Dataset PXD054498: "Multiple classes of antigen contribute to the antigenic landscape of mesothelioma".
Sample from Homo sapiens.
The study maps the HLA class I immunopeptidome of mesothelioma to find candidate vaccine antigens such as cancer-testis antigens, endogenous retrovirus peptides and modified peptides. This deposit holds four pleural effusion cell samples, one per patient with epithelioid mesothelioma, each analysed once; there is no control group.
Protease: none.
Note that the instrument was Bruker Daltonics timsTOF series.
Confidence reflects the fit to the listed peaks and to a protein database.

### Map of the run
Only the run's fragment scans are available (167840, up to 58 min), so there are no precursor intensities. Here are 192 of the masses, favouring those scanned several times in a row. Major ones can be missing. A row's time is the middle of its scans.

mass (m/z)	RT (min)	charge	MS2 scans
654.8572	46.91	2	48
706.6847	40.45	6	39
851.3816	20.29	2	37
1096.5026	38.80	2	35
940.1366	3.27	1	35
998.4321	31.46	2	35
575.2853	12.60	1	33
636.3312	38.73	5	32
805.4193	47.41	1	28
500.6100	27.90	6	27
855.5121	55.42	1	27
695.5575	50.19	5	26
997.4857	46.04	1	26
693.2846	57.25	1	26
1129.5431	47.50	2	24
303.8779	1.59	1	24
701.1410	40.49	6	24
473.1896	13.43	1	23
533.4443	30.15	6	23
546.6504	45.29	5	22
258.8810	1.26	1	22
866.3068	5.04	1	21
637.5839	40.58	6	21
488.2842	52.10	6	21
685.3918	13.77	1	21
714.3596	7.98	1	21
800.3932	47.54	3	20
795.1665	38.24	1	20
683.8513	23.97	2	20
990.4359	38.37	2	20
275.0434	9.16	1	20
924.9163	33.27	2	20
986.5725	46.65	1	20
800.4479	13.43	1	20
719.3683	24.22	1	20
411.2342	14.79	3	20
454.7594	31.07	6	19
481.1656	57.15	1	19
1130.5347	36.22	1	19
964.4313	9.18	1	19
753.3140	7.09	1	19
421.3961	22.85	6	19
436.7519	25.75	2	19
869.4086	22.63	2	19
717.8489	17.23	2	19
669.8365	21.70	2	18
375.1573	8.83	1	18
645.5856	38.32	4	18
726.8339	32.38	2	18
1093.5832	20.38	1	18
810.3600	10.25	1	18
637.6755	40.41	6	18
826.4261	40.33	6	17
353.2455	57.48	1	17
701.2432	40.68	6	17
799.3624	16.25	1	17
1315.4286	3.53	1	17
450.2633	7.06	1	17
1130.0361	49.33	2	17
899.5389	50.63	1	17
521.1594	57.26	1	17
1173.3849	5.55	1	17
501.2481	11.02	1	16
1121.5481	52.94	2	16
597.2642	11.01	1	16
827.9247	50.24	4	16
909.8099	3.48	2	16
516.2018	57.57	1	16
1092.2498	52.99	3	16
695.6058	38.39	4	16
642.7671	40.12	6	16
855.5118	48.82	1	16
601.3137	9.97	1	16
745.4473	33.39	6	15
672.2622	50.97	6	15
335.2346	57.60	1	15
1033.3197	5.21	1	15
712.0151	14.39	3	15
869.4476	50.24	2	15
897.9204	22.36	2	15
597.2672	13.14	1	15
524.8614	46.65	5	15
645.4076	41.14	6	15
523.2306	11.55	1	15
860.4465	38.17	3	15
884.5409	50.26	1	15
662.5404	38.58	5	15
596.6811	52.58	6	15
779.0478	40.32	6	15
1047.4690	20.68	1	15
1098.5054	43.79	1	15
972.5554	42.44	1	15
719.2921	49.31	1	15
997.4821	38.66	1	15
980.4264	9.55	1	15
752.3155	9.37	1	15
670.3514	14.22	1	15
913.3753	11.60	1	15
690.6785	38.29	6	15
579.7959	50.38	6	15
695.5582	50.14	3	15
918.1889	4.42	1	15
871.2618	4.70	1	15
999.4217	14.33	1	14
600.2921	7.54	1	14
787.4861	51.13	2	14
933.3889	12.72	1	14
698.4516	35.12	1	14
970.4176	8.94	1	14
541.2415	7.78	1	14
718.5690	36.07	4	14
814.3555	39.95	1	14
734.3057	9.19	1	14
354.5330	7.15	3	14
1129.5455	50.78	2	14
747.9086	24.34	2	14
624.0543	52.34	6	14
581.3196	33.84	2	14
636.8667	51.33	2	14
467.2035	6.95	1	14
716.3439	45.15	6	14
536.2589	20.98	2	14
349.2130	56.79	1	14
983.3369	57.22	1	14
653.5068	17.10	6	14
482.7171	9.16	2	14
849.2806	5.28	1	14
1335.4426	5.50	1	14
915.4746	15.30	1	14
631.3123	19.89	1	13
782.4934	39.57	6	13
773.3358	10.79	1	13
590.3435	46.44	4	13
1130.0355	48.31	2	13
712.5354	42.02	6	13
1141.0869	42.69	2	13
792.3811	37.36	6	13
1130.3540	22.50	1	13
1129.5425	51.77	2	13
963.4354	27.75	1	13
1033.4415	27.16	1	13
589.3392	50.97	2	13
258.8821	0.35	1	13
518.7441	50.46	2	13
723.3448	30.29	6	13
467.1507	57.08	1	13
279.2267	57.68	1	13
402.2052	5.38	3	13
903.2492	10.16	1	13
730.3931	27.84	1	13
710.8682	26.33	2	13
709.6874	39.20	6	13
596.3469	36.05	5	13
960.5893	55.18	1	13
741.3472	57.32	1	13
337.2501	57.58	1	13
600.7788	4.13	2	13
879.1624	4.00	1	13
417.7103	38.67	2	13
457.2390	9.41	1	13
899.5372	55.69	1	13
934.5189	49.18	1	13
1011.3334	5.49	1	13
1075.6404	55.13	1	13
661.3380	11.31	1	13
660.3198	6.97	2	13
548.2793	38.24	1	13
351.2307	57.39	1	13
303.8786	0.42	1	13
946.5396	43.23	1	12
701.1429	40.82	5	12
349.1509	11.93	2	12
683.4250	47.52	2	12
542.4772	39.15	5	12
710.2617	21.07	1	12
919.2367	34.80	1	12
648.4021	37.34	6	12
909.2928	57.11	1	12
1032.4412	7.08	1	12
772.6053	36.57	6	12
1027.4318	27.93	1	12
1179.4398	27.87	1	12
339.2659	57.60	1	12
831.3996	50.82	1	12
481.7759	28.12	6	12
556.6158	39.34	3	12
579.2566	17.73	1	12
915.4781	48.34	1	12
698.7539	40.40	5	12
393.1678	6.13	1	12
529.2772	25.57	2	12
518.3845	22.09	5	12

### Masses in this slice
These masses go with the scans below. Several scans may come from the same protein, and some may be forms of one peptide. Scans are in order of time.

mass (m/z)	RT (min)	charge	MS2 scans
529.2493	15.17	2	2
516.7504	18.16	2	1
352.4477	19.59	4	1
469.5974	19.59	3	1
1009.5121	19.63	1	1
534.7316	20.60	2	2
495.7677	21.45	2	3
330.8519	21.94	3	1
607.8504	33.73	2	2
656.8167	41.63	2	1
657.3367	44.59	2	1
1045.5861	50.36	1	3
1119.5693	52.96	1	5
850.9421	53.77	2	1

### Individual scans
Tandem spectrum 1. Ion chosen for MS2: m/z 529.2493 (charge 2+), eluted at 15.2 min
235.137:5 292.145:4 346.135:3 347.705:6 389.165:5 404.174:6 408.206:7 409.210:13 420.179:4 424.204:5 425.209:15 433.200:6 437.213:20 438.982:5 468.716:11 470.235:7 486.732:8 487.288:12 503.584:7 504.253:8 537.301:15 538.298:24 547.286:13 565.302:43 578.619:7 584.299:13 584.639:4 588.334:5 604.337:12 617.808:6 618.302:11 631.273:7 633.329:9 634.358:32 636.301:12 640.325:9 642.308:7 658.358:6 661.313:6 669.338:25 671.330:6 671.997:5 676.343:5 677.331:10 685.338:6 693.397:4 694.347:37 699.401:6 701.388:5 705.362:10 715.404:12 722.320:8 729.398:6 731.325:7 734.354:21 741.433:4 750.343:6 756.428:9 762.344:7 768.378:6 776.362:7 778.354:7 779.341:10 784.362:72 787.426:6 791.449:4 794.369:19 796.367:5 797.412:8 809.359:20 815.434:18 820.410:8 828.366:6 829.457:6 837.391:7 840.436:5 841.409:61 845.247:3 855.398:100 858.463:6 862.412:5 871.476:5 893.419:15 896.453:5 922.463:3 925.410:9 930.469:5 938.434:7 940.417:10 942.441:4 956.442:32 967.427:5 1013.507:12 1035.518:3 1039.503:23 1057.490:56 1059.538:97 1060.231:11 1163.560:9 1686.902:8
Sequences that fit:
* TTADMIYSR (confidence 99%)
Identified fragments: [(855.398, "y7"), (784.362, "y6"), (1057.490, "prec"), (956.442, "y8"), (669.338, "y5"), (538.298, "y4"), (425.209, "y3"), (837.391, "y7-H2O"), (778.354, "b7-H2O"), (938.434, "y8-H2O"), (796.367, "b7"), (389.165, "b4")]

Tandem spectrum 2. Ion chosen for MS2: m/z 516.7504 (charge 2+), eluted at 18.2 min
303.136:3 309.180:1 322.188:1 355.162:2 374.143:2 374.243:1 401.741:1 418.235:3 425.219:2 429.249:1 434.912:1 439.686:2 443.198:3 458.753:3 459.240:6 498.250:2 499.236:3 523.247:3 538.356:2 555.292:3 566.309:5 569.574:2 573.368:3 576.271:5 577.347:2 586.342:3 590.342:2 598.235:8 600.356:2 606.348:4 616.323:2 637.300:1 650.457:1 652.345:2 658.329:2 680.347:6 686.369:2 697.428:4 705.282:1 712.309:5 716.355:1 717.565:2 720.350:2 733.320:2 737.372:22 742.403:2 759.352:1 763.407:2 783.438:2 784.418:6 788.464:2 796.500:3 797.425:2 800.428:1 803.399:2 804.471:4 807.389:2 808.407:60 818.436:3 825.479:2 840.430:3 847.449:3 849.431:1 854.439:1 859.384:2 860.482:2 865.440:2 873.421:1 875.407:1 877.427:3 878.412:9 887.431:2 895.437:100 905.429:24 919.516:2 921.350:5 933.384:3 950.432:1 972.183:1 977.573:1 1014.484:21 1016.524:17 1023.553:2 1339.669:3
Sequences that fit:
* HSAGNMLFR (confidence 99%)
Identified fragments: [(895.437, "y8"), (808.407, "y7"), (737.372, "y6"), (878.412, "y8-NH3"), (598.235, "b6"), (680.347, "y5"), (566.309, "y4"), (877.427, "y8-H2O"), (418.235, "y3-NH3"), (720.350, "y6-NH3"), (374.143, "internal-AGNM"), (322.188, "y2")]

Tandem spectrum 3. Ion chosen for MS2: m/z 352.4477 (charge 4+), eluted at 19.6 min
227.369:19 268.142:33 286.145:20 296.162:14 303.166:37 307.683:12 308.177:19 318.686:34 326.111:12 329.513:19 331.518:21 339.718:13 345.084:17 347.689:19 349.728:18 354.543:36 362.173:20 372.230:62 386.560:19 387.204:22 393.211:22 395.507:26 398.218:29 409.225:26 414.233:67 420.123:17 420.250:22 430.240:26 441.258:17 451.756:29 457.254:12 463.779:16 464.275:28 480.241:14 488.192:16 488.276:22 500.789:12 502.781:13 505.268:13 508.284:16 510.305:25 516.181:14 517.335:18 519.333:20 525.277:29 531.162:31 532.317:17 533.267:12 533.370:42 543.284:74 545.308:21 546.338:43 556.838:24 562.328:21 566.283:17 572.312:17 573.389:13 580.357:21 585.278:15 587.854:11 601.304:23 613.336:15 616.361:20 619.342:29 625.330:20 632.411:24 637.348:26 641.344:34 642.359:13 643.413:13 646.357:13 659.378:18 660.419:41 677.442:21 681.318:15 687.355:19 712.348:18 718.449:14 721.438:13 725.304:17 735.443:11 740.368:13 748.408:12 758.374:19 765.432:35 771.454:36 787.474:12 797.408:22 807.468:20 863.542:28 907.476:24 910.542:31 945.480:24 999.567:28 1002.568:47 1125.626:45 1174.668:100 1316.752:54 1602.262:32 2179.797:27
Sequences that fit:
* REKEVKRYLW (confidence 99%)
Identified fragments: [(543.284, "b4"), (414.233, "b3"), (765.432, "y5"), (268.142, "b2-H2O"), (525.277, "b4-H2O"), (637.348, "y4"), (488.276, "y7-H2O++"), (545.308, "b8++"), (625.330, "b5-NH3"), (286.145, "b2"), (463.779, "b7++"), (642.359, "b5"), (748.408, "y5-NH3")]

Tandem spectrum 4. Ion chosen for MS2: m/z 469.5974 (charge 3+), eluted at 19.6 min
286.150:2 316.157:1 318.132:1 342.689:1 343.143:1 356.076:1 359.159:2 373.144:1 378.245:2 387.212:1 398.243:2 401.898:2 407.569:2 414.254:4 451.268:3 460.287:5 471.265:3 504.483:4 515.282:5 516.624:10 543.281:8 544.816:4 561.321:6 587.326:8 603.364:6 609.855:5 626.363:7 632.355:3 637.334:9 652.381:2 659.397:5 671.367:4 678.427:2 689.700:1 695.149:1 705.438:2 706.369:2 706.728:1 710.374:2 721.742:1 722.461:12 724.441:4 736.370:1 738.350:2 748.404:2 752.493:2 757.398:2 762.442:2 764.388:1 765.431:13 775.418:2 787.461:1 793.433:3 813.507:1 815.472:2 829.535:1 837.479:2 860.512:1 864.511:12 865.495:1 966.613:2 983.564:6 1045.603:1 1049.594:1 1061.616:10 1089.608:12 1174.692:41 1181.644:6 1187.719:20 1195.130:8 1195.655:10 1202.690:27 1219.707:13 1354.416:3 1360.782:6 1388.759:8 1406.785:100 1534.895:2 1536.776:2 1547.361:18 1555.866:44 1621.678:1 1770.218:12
The same neutral mass as scan 3, at another charge and at about the same time. Shared peaks include scan 3's b2, b4, y4 and y5.
Sequences that fit:
* REKEVKRYLW (confidence 99%)
Identified fragments: [(1406.785, "prec"), (1174.692, "a9"), (1202.690, "b9"), (765.431, "y5"), (864.511, "y6"), (1089.608, "b8"), (1061.616, "a8"), (637.334, "y4"), (543.281, "b4"), (561.321, "y8++"), (515.282, "a4"), (414.254, "b3"), (286.150, "b2"), (748.404, "y5-NH3")]

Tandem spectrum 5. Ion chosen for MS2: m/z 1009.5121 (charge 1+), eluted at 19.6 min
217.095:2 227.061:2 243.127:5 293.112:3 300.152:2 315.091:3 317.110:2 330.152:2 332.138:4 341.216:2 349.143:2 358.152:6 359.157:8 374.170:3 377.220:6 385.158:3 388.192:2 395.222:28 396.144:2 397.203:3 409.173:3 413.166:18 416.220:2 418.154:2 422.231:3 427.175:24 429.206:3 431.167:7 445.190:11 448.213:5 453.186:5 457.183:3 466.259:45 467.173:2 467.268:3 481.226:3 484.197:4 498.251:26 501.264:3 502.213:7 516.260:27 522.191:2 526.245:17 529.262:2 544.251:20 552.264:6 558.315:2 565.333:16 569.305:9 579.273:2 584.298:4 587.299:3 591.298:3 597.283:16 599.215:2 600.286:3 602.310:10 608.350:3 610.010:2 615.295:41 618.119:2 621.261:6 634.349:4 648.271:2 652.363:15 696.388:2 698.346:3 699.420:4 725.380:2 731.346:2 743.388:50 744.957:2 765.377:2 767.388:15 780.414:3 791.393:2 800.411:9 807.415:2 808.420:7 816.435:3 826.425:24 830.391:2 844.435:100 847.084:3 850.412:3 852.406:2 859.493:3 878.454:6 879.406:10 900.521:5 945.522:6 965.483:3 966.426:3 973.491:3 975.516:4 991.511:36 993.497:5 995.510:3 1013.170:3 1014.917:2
Sequences that fit:
* LEDSVAKTF (confidence 99%)
Identified fragments: [(844.435, "b8"), (743.388, "b7"), (466.259, "y4"), (615.295, "b6"), (991.511, "prec-H2O"), (395.222, "y3"), (516.260, "a5"), (826.425, "b8-H2O"), (427.175, "b4-H2O"), (544.251, "b5"), (526.245, "b5-H2O"), (565.333, "y5"), (597.283, "b6-H2O"), (767.388, "y7"), (652.363, "y6"), (445.190, "b4"), (879.406, "y8-NH3"), (431.167, "internal-EDSV"), (377.220, "y3-H2O"), (358.152, "b3"), (243.127, "b2"), (634.349, "y6-H2O"), (587.299, "a6"), (467.268, "y4 13C"), (816.435, "a8"), (725.380, "b7-H2O")]

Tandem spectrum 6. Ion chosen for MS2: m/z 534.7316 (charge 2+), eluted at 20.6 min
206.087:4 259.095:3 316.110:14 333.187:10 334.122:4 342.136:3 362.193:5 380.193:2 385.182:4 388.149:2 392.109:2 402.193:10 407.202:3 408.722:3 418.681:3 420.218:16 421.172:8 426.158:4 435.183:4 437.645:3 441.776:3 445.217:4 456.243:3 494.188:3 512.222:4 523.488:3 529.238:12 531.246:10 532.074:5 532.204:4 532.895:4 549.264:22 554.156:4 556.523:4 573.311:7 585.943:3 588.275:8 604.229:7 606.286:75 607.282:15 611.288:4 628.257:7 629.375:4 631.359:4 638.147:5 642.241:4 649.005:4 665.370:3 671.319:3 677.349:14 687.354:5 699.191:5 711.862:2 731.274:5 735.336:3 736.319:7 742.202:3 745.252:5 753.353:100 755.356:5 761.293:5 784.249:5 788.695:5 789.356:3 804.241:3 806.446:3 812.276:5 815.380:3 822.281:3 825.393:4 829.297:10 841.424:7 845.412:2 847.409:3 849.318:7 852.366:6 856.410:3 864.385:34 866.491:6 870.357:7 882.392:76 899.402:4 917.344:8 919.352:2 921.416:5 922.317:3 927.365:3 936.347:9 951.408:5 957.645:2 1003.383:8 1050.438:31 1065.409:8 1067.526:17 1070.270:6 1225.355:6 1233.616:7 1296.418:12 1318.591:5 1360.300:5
Sequences that fit:
* GEEFGESKW (confidence 99%)
Identified fragments: [(753.353, "y6"), (882.392, "y7"), (606.286, "y5"), (864.385, "b8"), (549.264, "y4"), (420.218, "y3"), (607.282, "y5 13C"), (316.110, "b3"), (402.193, "internal-GESK"), (333.187, "y2"), (531.246, "y4-H2O"), (588.275, "y5-H2O"), (421.172, "internal-FGES"), (736.319, "y6-NH3"), (735.336, "y6-H2O"), (259.095, "internal-EE")]

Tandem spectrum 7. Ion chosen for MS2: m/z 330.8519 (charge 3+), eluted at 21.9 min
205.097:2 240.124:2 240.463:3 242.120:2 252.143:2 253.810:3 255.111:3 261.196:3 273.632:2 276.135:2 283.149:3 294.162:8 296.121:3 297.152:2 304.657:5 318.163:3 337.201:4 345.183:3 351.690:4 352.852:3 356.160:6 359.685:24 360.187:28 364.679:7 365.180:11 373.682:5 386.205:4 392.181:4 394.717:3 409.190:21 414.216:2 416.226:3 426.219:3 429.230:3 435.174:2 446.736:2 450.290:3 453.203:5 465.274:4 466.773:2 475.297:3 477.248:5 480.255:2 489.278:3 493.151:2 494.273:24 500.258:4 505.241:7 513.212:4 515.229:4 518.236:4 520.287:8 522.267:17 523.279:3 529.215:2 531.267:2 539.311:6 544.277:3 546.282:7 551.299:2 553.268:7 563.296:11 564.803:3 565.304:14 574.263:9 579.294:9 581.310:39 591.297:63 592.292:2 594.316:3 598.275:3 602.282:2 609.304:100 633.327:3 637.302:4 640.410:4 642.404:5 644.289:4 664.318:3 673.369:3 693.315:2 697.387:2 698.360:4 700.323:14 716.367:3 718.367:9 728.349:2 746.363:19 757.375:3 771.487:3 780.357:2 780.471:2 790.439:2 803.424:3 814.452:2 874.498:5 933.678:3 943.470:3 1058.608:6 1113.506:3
Sequences that fit:
* HRDLSHIL (confidence 95%)
Identified fragments: [(609.304, "b5"), (591.297, "b5-H2O"), (581.310, "a5"), (494.273, "a4"), (409.190, "b3"), (746.363, "b6"), (522.267, "b4"), (365.180, "b6-NH3++"), (718.367, "a6"), (294.162, "b2"), (364.679, "b6-H2O++"), (505.241, "b4-NH3"), (373.682, "b6++"), (453.203, "internal-DLSH"), (523.279, "b4 13C"), (728.349, "b6-H2O"), (205.097, "b3++"), (592.292, "b5-NH3"), (697.387, "y6")]

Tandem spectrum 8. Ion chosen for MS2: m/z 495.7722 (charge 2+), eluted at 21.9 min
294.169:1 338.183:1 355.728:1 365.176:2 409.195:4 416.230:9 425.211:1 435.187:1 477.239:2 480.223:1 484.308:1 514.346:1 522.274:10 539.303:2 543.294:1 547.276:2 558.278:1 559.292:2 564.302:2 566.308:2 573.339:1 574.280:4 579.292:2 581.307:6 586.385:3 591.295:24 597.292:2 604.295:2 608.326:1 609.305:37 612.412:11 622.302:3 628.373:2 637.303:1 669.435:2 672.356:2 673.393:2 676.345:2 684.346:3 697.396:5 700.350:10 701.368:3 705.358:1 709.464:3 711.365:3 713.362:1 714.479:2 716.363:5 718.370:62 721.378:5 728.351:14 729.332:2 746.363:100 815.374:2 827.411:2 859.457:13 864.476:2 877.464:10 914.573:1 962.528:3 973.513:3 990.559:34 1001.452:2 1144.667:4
Same neutral mass as scan 7, at another charge and at about the same time. Shared peaks include scan 7's b2, b3, b4, b5, b6 and y6.
Sequences that fit:
* HRDLSHIL (confidence 99%)
Identified fragments: [(746.363, "b6"), (718.370, "a6"), (609.305, "b5"), (990.559, "prec"), (591.295, "b5-H2O"), (728.351, "b6-H2O"), (859.457, "b7"), (522.274, "b4"), (697.396, "y6"), (409.195, "b3"), (729.332, "b6-NH3"), (365.176, "b6-NH3++"), (294.169, "b2"), (338.183, "internal-LSH")]

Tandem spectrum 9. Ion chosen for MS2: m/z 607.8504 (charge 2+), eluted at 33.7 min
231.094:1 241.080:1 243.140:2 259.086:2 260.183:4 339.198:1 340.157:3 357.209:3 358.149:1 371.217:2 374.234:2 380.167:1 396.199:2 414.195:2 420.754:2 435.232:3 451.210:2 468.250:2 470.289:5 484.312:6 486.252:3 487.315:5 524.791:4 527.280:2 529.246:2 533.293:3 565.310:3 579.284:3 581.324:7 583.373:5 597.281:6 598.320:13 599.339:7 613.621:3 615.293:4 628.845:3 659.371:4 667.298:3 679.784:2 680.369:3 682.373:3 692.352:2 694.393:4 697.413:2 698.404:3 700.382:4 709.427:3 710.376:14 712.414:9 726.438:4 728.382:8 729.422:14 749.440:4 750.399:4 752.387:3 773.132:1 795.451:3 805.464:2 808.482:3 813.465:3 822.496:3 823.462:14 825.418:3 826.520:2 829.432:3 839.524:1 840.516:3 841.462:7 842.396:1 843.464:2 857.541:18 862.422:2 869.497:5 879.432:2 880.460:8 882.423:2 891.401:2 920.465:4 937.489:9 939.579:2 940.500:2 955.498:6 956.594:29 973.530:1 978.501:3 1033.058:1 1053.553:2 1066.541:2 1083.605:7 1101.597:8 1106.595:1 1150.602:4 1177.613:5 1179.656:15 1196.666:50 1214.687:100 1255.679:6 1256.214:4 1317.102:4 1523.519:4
Sequences that fit:
* EEVKELLNKL (confidence 99%)
Identified fragments: [(1214.687, "prec"), (956.594, "y8"), (857.541, "y7"), (729.422, "y6"), (710.376, "b6-H2O"), (823.462, "b7-H2O"), (937.489, "b8-H2O"), (712.414, "y6-NH3"), (728.382, "b6"), (841.462, "b7"), (599.339, "prec-NH3++"), (1083.605, "b9"), (597.281, "b5-H2O"), (955.498, "b8"), (484.312, "internal-KELL"), (470.289, "y4-NH3"), (583.373, "y5-NH3"), (487.315, "y4"), (615.293, "b5"), (700.382, "a6"), (813.465, "a7"), (357.209, "y3-NH3"), (840.516, "y7-NH3"), (486.252, "b4"), (533.293, "b9-H2O++"), (340.157, "b3-H2O"), (374.234, "y3"), (1066.541, "b9-NH3"), (420.754, "y7-NH3++"), (939.579, "y8-NH3"), (259.086, "b2"), (468.250, "b4-H2O"), (839.524, "y7-H2O"), (231.094, "a2"), (241.080, "b2-H2O"), (358.149, "b3")]

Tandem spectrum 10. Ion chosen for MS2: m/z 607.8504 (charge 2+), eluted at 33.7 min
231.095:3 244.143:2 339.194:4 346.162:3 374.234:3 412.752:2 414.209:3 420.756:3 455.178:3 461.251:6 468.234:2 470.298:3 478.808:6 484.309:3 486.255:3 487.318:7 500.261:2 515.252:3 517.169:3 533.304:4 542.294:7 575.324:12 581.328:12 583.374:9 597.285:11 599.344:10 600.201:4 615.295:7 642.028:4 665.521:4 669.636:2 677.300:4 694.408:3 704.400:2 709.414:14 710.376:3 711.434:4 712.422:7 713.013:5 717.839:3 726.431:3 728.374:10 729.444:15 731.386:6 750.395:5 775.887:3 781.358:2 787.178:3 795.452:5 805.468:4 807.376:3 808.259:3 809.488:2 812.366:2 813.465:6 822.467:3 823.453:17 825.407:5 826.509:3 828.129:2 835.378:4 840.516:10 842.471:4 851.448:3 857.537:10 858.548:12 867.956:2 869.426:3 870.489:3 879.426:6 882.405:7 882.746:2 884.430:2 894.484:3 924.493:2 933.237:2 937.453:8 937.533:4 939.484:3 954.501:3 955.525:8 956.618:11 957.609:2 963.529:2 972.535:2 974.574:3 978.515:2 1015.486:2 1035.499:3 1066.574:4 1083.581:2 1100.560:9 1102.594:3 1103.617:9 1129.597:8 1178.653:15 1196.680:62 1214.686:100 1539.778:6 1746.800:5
The same precursor as scan 9 and at about the same time. Recurring here: that scan's b4, b5, b6, b9, y3, y4 and y7.
Sequences that fit:
* EEVKELLNKL (confidence 99%)
Identified fragments: [(1214.686, "prec"), (823.453, "b7-H2O"), (729.444, "y6"), (597.285, "b5-H2O"), (956.618, "y8"), (599.344, "prec-NH3++"), (728.374, "b6"), (840.516, "y7-NH3"), (857.537, "y7"), (583.374, "y5-NH3"), (955.525, "b8"), (712.422, "y6-NH3"), (542.294, "b9++"), (615.295, "b5"), (487.318, "y4"), (478.808, "y8++"), (1066.574, "b9-NH3"), (533.304, "b9-H2O++"), (711.434, "y6-H2O"), (486.255, "b4"), (484.309, "internal-KELL"), (374.234, "y3"), (420.756, "y7-NH3++"), (710.376, "b6-H2O"), (470.298, "y4-NH3"), (231.095, "a2"), (957.609, "y8 13C"), (1083.581, "b9"), (468.234, "b4-H2O")]

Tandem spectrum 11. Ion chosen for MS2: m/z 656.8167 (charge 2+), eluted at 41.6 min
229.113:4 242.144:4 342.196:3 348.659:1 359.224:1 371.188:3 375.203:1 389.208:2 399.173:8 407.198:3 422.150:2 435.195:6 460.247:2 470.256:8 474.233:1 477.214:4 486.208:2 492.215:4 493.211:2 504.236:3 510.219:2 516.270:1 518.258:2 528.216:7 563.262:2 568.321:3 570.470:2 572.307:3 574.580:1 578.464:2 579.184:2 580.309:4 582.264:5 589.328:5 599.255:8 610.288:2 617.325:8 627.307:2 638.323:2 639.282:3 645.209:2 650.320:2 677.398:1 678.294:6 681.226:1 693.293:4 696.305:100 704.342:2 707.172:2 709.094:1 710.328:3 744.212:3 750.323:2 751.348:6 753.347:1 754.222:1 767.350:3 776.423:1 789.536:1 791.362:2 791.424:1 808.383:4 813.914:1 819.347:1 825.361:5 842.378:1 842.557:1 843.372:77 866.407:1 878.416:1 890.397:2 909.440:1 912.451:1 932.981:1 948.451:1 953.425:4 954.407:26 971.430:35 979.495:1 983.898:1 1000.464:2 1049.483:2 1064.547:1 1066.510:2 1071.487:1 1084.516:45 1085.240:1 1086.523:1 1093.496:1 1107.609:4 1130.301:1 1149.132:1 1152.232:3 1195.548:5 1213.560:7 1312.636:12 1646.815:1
Sequences that fit:
* VEIQFPAEHGW (confidence 99%)
Identified fragments: [(696.305, "y6"), (843.372, "y7"), (1084.516, "y9"), (971.430, "y8"), (954.407, "y8-NH3"), (1312.636, "prec"), (617.325, "b5"), (399.173, "y3"), (599.255, "y5"), (470.256, "b4"), (1213.560, "y10"), (528.216, "y4"), (435.195, "internal-PAEH"), (678.294, "y6-H2O"), (1195.548, "y10-H2O"), (589.328, "a5"), (825.361, "y7-H2O"), (492.215, "internal-PAEHG"), (242.144, "internal-IQ"), (477.214, "y8-H2O++"), (953.425, "y8-H2O"), (229.113, "b2"), (342.196, "b3"), (371.188, "internal-EIQ"), (518.258, "internal-EIQF"), (1066.510, "y9-H2O"), (486.208, "y8++"), (493.211, "internal-PAEHG 13C"), (348.659, "y6++")]

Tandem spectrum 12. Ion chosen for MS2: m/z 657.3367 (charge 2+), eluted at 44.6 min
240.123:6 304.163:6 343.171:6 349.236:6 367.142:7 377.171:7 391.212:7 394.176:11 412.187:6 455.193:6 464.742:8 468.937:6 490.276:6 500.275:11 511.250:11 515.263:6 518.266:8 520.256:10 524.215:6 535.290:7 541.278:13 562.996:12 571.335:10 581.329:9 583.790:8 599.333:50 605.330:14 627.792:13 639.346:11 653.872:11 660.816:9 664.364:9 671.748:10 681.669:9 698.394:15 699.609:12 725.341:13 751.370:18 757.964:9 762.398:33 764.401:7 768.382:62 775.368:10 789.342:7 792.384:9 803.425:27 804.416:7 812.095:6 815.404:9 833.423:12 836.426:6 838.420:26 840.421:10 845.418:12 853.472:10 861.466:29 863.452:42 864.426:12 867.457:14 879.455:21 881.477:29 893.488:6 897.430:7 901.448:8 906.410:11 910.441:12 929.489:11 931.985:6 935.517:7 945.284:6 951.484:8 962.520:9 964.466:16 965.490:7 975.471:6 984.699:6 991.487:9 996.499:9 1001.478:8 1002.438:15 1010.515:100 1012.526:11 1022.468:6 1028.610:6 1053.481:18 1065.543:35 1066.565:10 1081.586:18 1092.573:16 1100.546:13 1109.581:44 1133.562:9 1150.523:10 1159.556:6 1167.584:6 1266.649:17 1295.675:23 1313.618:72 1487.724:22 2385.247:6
Sequences that fit:
* FTYVKEIEVW (confidence 99%)
Identified fragments: [(1010.515, "b8"), (768.382, "b6"), (1109.581, "b9"), (863.452, "b7-H2O"), (1065.543, "y8"), (881.477, "b7"), (803.425, "y6"), (751.370, "b6-NH3"), (1081.586, "a9"), (1092.573, "b9-NH3"), (864.426, "b7-NH3"), (511.250, "b4"), (500.275, "internal-KEIE"), (394.176, "b3-H2O"), (639.346, "b5"), (853.472, "a7"), (804.416, "y6 13C"), (412.187, "b3"), (304.163, "y2")]

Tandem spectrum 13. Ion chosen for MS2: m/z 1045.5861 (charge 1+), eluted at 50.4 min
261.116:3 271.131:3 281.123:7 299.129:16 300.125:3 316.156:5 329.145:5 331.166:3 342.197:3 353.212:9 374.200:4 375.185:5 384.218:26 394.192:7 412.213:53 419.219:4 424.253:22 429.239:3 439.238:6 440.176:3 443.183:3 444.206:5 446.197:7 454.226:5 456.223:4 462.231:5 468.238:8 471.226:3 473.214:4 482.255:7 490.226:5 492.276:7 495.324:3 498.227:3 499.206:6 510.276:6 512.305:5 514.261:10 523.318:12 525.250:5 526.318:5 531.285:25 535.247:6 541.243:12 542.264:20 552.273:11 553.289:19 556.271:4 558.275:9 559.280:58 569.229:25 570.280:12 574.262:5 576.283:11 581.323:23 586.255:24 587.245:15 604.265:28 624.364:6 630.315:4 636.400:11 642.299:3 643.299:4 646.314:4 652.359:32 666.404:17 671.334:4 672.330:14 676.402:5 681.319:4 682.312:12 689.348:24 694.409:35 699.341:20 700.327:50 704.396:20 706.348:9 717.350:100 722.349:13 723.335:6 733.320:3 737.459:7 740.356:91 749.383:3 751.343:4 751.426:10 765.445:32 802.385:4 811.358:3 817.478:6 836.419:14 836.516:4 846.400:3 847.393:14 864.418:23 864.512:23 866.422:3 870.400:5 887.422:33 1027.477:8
Sequences that fit:
* EVLPAALAVY (confidence 90%)
Identified fragments: [(694.409, "b7"), (765.445, "b8"), (581.323, "b6"), (864.512, "b9"), (704.396, "y7"), (666.404, "a7"), (492.276, "b5-H2O"), (737.459, "a8"), (817.478, "y8"), (676.402, "b7-H2O"), (836.516, "a9"), (342.197, "b3")]

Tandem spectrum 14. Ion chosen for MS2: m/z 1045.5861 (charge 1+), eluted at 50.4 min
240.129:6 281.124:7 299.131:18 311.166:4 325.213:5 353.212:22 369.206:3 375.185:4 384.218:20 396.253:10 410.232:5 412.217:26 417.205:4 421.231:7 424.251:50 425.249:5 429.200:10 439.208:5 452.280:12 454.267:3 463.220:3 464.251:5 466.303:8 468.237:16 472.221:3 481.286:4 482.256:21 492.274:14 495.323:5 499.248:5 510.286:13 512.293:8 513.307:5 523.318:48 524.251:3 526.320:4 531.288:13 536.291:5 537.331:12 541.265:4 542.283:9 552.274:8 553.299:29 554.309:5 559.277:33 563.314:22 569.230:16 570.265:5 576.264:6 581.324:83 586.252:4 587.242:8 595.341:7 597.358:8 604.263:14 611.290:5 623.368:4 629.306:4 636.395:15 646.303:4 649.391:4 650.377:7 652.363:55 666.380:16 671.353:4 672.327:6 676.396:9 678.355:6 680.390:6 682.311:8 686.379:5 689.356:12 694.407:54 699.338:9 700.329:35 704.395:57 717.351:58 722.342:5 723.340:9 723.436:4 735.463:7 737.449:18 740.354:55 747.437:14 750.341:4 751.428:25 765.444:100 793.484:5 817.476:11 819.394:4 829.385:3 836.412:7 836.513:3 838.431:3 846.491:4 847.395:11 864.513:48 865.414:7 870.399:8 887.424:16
The same precursor as scan 13 and at about the same time. Recurring here: scan 13's b6, b7, b8, b9, y7 and y8.
Sequences that fit:
* EVLPAALAVY (confidence 99%)
Identified fragments: [(765.444, "b8"), (581.324, "b6"), (704.395, "y7"), (694.407, "b7"), (424.251, "internal-PAALA"), (523.318, "internal-PAALAV"), (864.513, "b9"), (563.314, "b6-H2O"), (353.212, "internal-LPAA"), (737.449, "a8"), (747.437, "b8-H2O"), (492.274, "b5-H2O"), (510.286, "b5"), (817.476, "y8"), (676.396, "b7-H2O"), (240.129, "internal-PAA"), (425.249, "internal-PAALA 13C"), (846.491, "b9-H2O"), (836.513, "a9")]

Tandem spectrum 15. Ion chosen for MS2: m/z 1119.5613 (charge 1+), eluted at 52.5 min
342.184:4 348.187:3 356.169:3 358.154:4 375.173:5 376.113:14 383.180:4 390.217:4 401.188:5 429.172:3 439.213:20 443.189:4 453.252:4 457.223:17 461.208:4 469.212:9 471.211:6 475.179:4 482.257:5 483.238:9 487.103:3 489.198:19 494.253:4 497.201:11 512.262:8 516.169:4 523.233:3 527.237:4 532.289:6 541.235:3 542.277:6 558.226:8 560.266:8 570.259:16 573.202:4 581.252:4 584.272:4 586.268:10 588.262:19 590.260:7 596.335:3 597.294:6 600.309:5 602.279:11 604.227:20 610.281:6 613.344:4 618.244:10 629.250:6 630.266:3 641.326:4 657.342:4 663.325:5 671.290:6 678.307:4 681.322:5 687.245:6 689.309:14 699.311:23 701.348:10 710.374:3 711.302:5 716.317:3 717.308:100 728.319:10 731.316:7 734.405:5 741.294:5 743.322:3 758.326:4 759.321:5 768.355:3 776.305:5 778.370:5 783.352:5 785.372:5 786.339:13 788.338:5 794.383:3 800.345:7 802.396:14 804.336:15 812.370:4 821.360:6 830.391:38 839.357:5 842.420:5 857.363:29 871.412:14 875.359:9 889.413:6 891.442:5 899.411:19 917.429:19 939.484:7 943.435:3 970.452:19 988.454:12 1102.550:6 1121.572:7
Sequences that fit:
* EVIDMELSAL (confidence 99%)
Identified fragments: [(717.308, "b6"), (830.391, "b7"), (699.311, "b6-H2O"), (899.411, "b8-H2O"), (917.429, "b8"), (970.452, "b9-H2O"), (588.262, "b5"), (489.198, "internal-IDME"), (457.223, "b4"), (570.259, "b5-H2O"), (376.113, "internal-DME"), (689.309, "a6"), (802.396, "a7"), (988.454, "b9"), (560.266, "a5"), (532.289, "y5"), (889.413, "a8"), (663.325, "y6"), (778.370, "y7"), (891.442, "y8"), (812.370, "b7-H2O"), (461.208, "internal-MELS")]

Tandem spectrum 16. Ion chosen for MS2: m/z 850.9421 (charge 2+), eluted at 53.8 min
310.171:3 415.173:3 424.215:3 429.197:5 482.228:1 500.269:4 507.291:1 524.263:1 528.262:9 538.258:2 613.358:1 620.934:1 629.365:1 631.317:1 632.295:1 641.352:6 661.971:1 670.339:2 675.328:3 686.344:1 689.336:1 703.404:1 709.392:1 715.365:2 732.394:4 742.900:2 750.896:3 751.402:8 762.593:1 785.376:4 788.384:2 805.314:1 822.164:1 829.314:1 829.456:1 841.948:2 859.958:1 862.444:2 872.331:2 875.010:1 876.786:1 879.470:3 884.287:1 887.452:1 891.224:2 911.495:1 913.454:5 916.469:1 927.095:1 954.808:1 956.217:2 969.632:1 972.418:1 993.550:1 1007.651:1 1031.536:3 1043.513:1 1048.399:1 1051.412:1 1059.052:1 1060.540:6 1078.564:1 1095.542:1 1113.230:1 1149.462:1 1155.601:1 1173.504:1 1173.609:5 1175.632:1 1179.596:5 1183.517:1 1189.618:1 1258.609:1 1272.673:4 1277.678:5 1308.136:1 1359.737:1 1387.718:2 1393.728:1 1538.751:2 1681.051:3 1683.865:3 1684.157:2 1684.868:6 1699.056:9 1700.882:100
Sequences that fit:
* AEIDVIFKDFVNKY (confidence 99%)
Identified fragments: [(1700.882, "prec"), (528.262, "b5"), (751.402, "b13-H2O++"), (641.352, "b6"), (1060.540, "y8"), (1277.678, "b11"), (429.197, "b4"), (1173.609, "y9"), (913.454, "y7"), (785.376, "y6"), (1272.673, "y10"), (500.269, "a5"), (1031.536, "b9"), (310.171, "y2"), (424.215, "y3"), (750.896, "y12++"), (670.339, "y5"), (1387.718, "y11"), (841.948, "prec-H2O++"), (788.384, "b7"), (538.258, "internal-FKDF"), (1155.601, "y9-H2O"), (1043.513, "y8-NH3"), (613.358, "a6")]

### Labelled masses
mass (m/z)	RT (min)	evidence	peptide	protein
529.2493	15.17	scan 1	TTADMIYSR	RNF213
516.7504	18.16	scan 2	HSAGNMLFR	RNF213
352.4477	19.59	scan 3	REKEVKRYLW	RNF213
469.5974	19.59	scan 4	REKEVKRYLW	RNF213
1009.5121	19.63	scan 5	LEDSVAKTF	RNF213
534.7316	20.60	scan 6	GEEFGESKW	RNF213
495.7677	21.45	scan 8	HRDLSHIL	RNF213
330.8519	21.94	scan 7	HRDLSHIL	RNF213
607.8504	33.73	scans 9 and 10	EEVKELLNKL	RNF213
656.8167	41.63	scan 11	VEIQFPAEHGW	RNF213
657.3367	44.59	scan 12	FTYVKEIEVW	RNF213
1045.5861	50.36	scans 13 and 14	EVLPAALAVY	RNF213
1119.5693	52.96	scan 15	EVIDMELSAL	RNF213
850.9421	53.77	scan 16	AEIDVIFKDFVNKY	RNF213

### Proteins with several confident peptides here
- Scans 1, 2, 3, 4, 5, 6, 7, 8, 9, 10, 11, 12, 13, 14, 15 and 16: 12 peptides of E3 ubiquitin-protein ligase RNF213 (RNF213, Q63HN8). These scans cover residues 405-413, 582-591, 659-666, 930-939, 943-953, 987-995, 1301-1314, 1583-1592, 1627-1635, 1839-1848, 2137-2146 and 2455-2463 of its 5207 residues.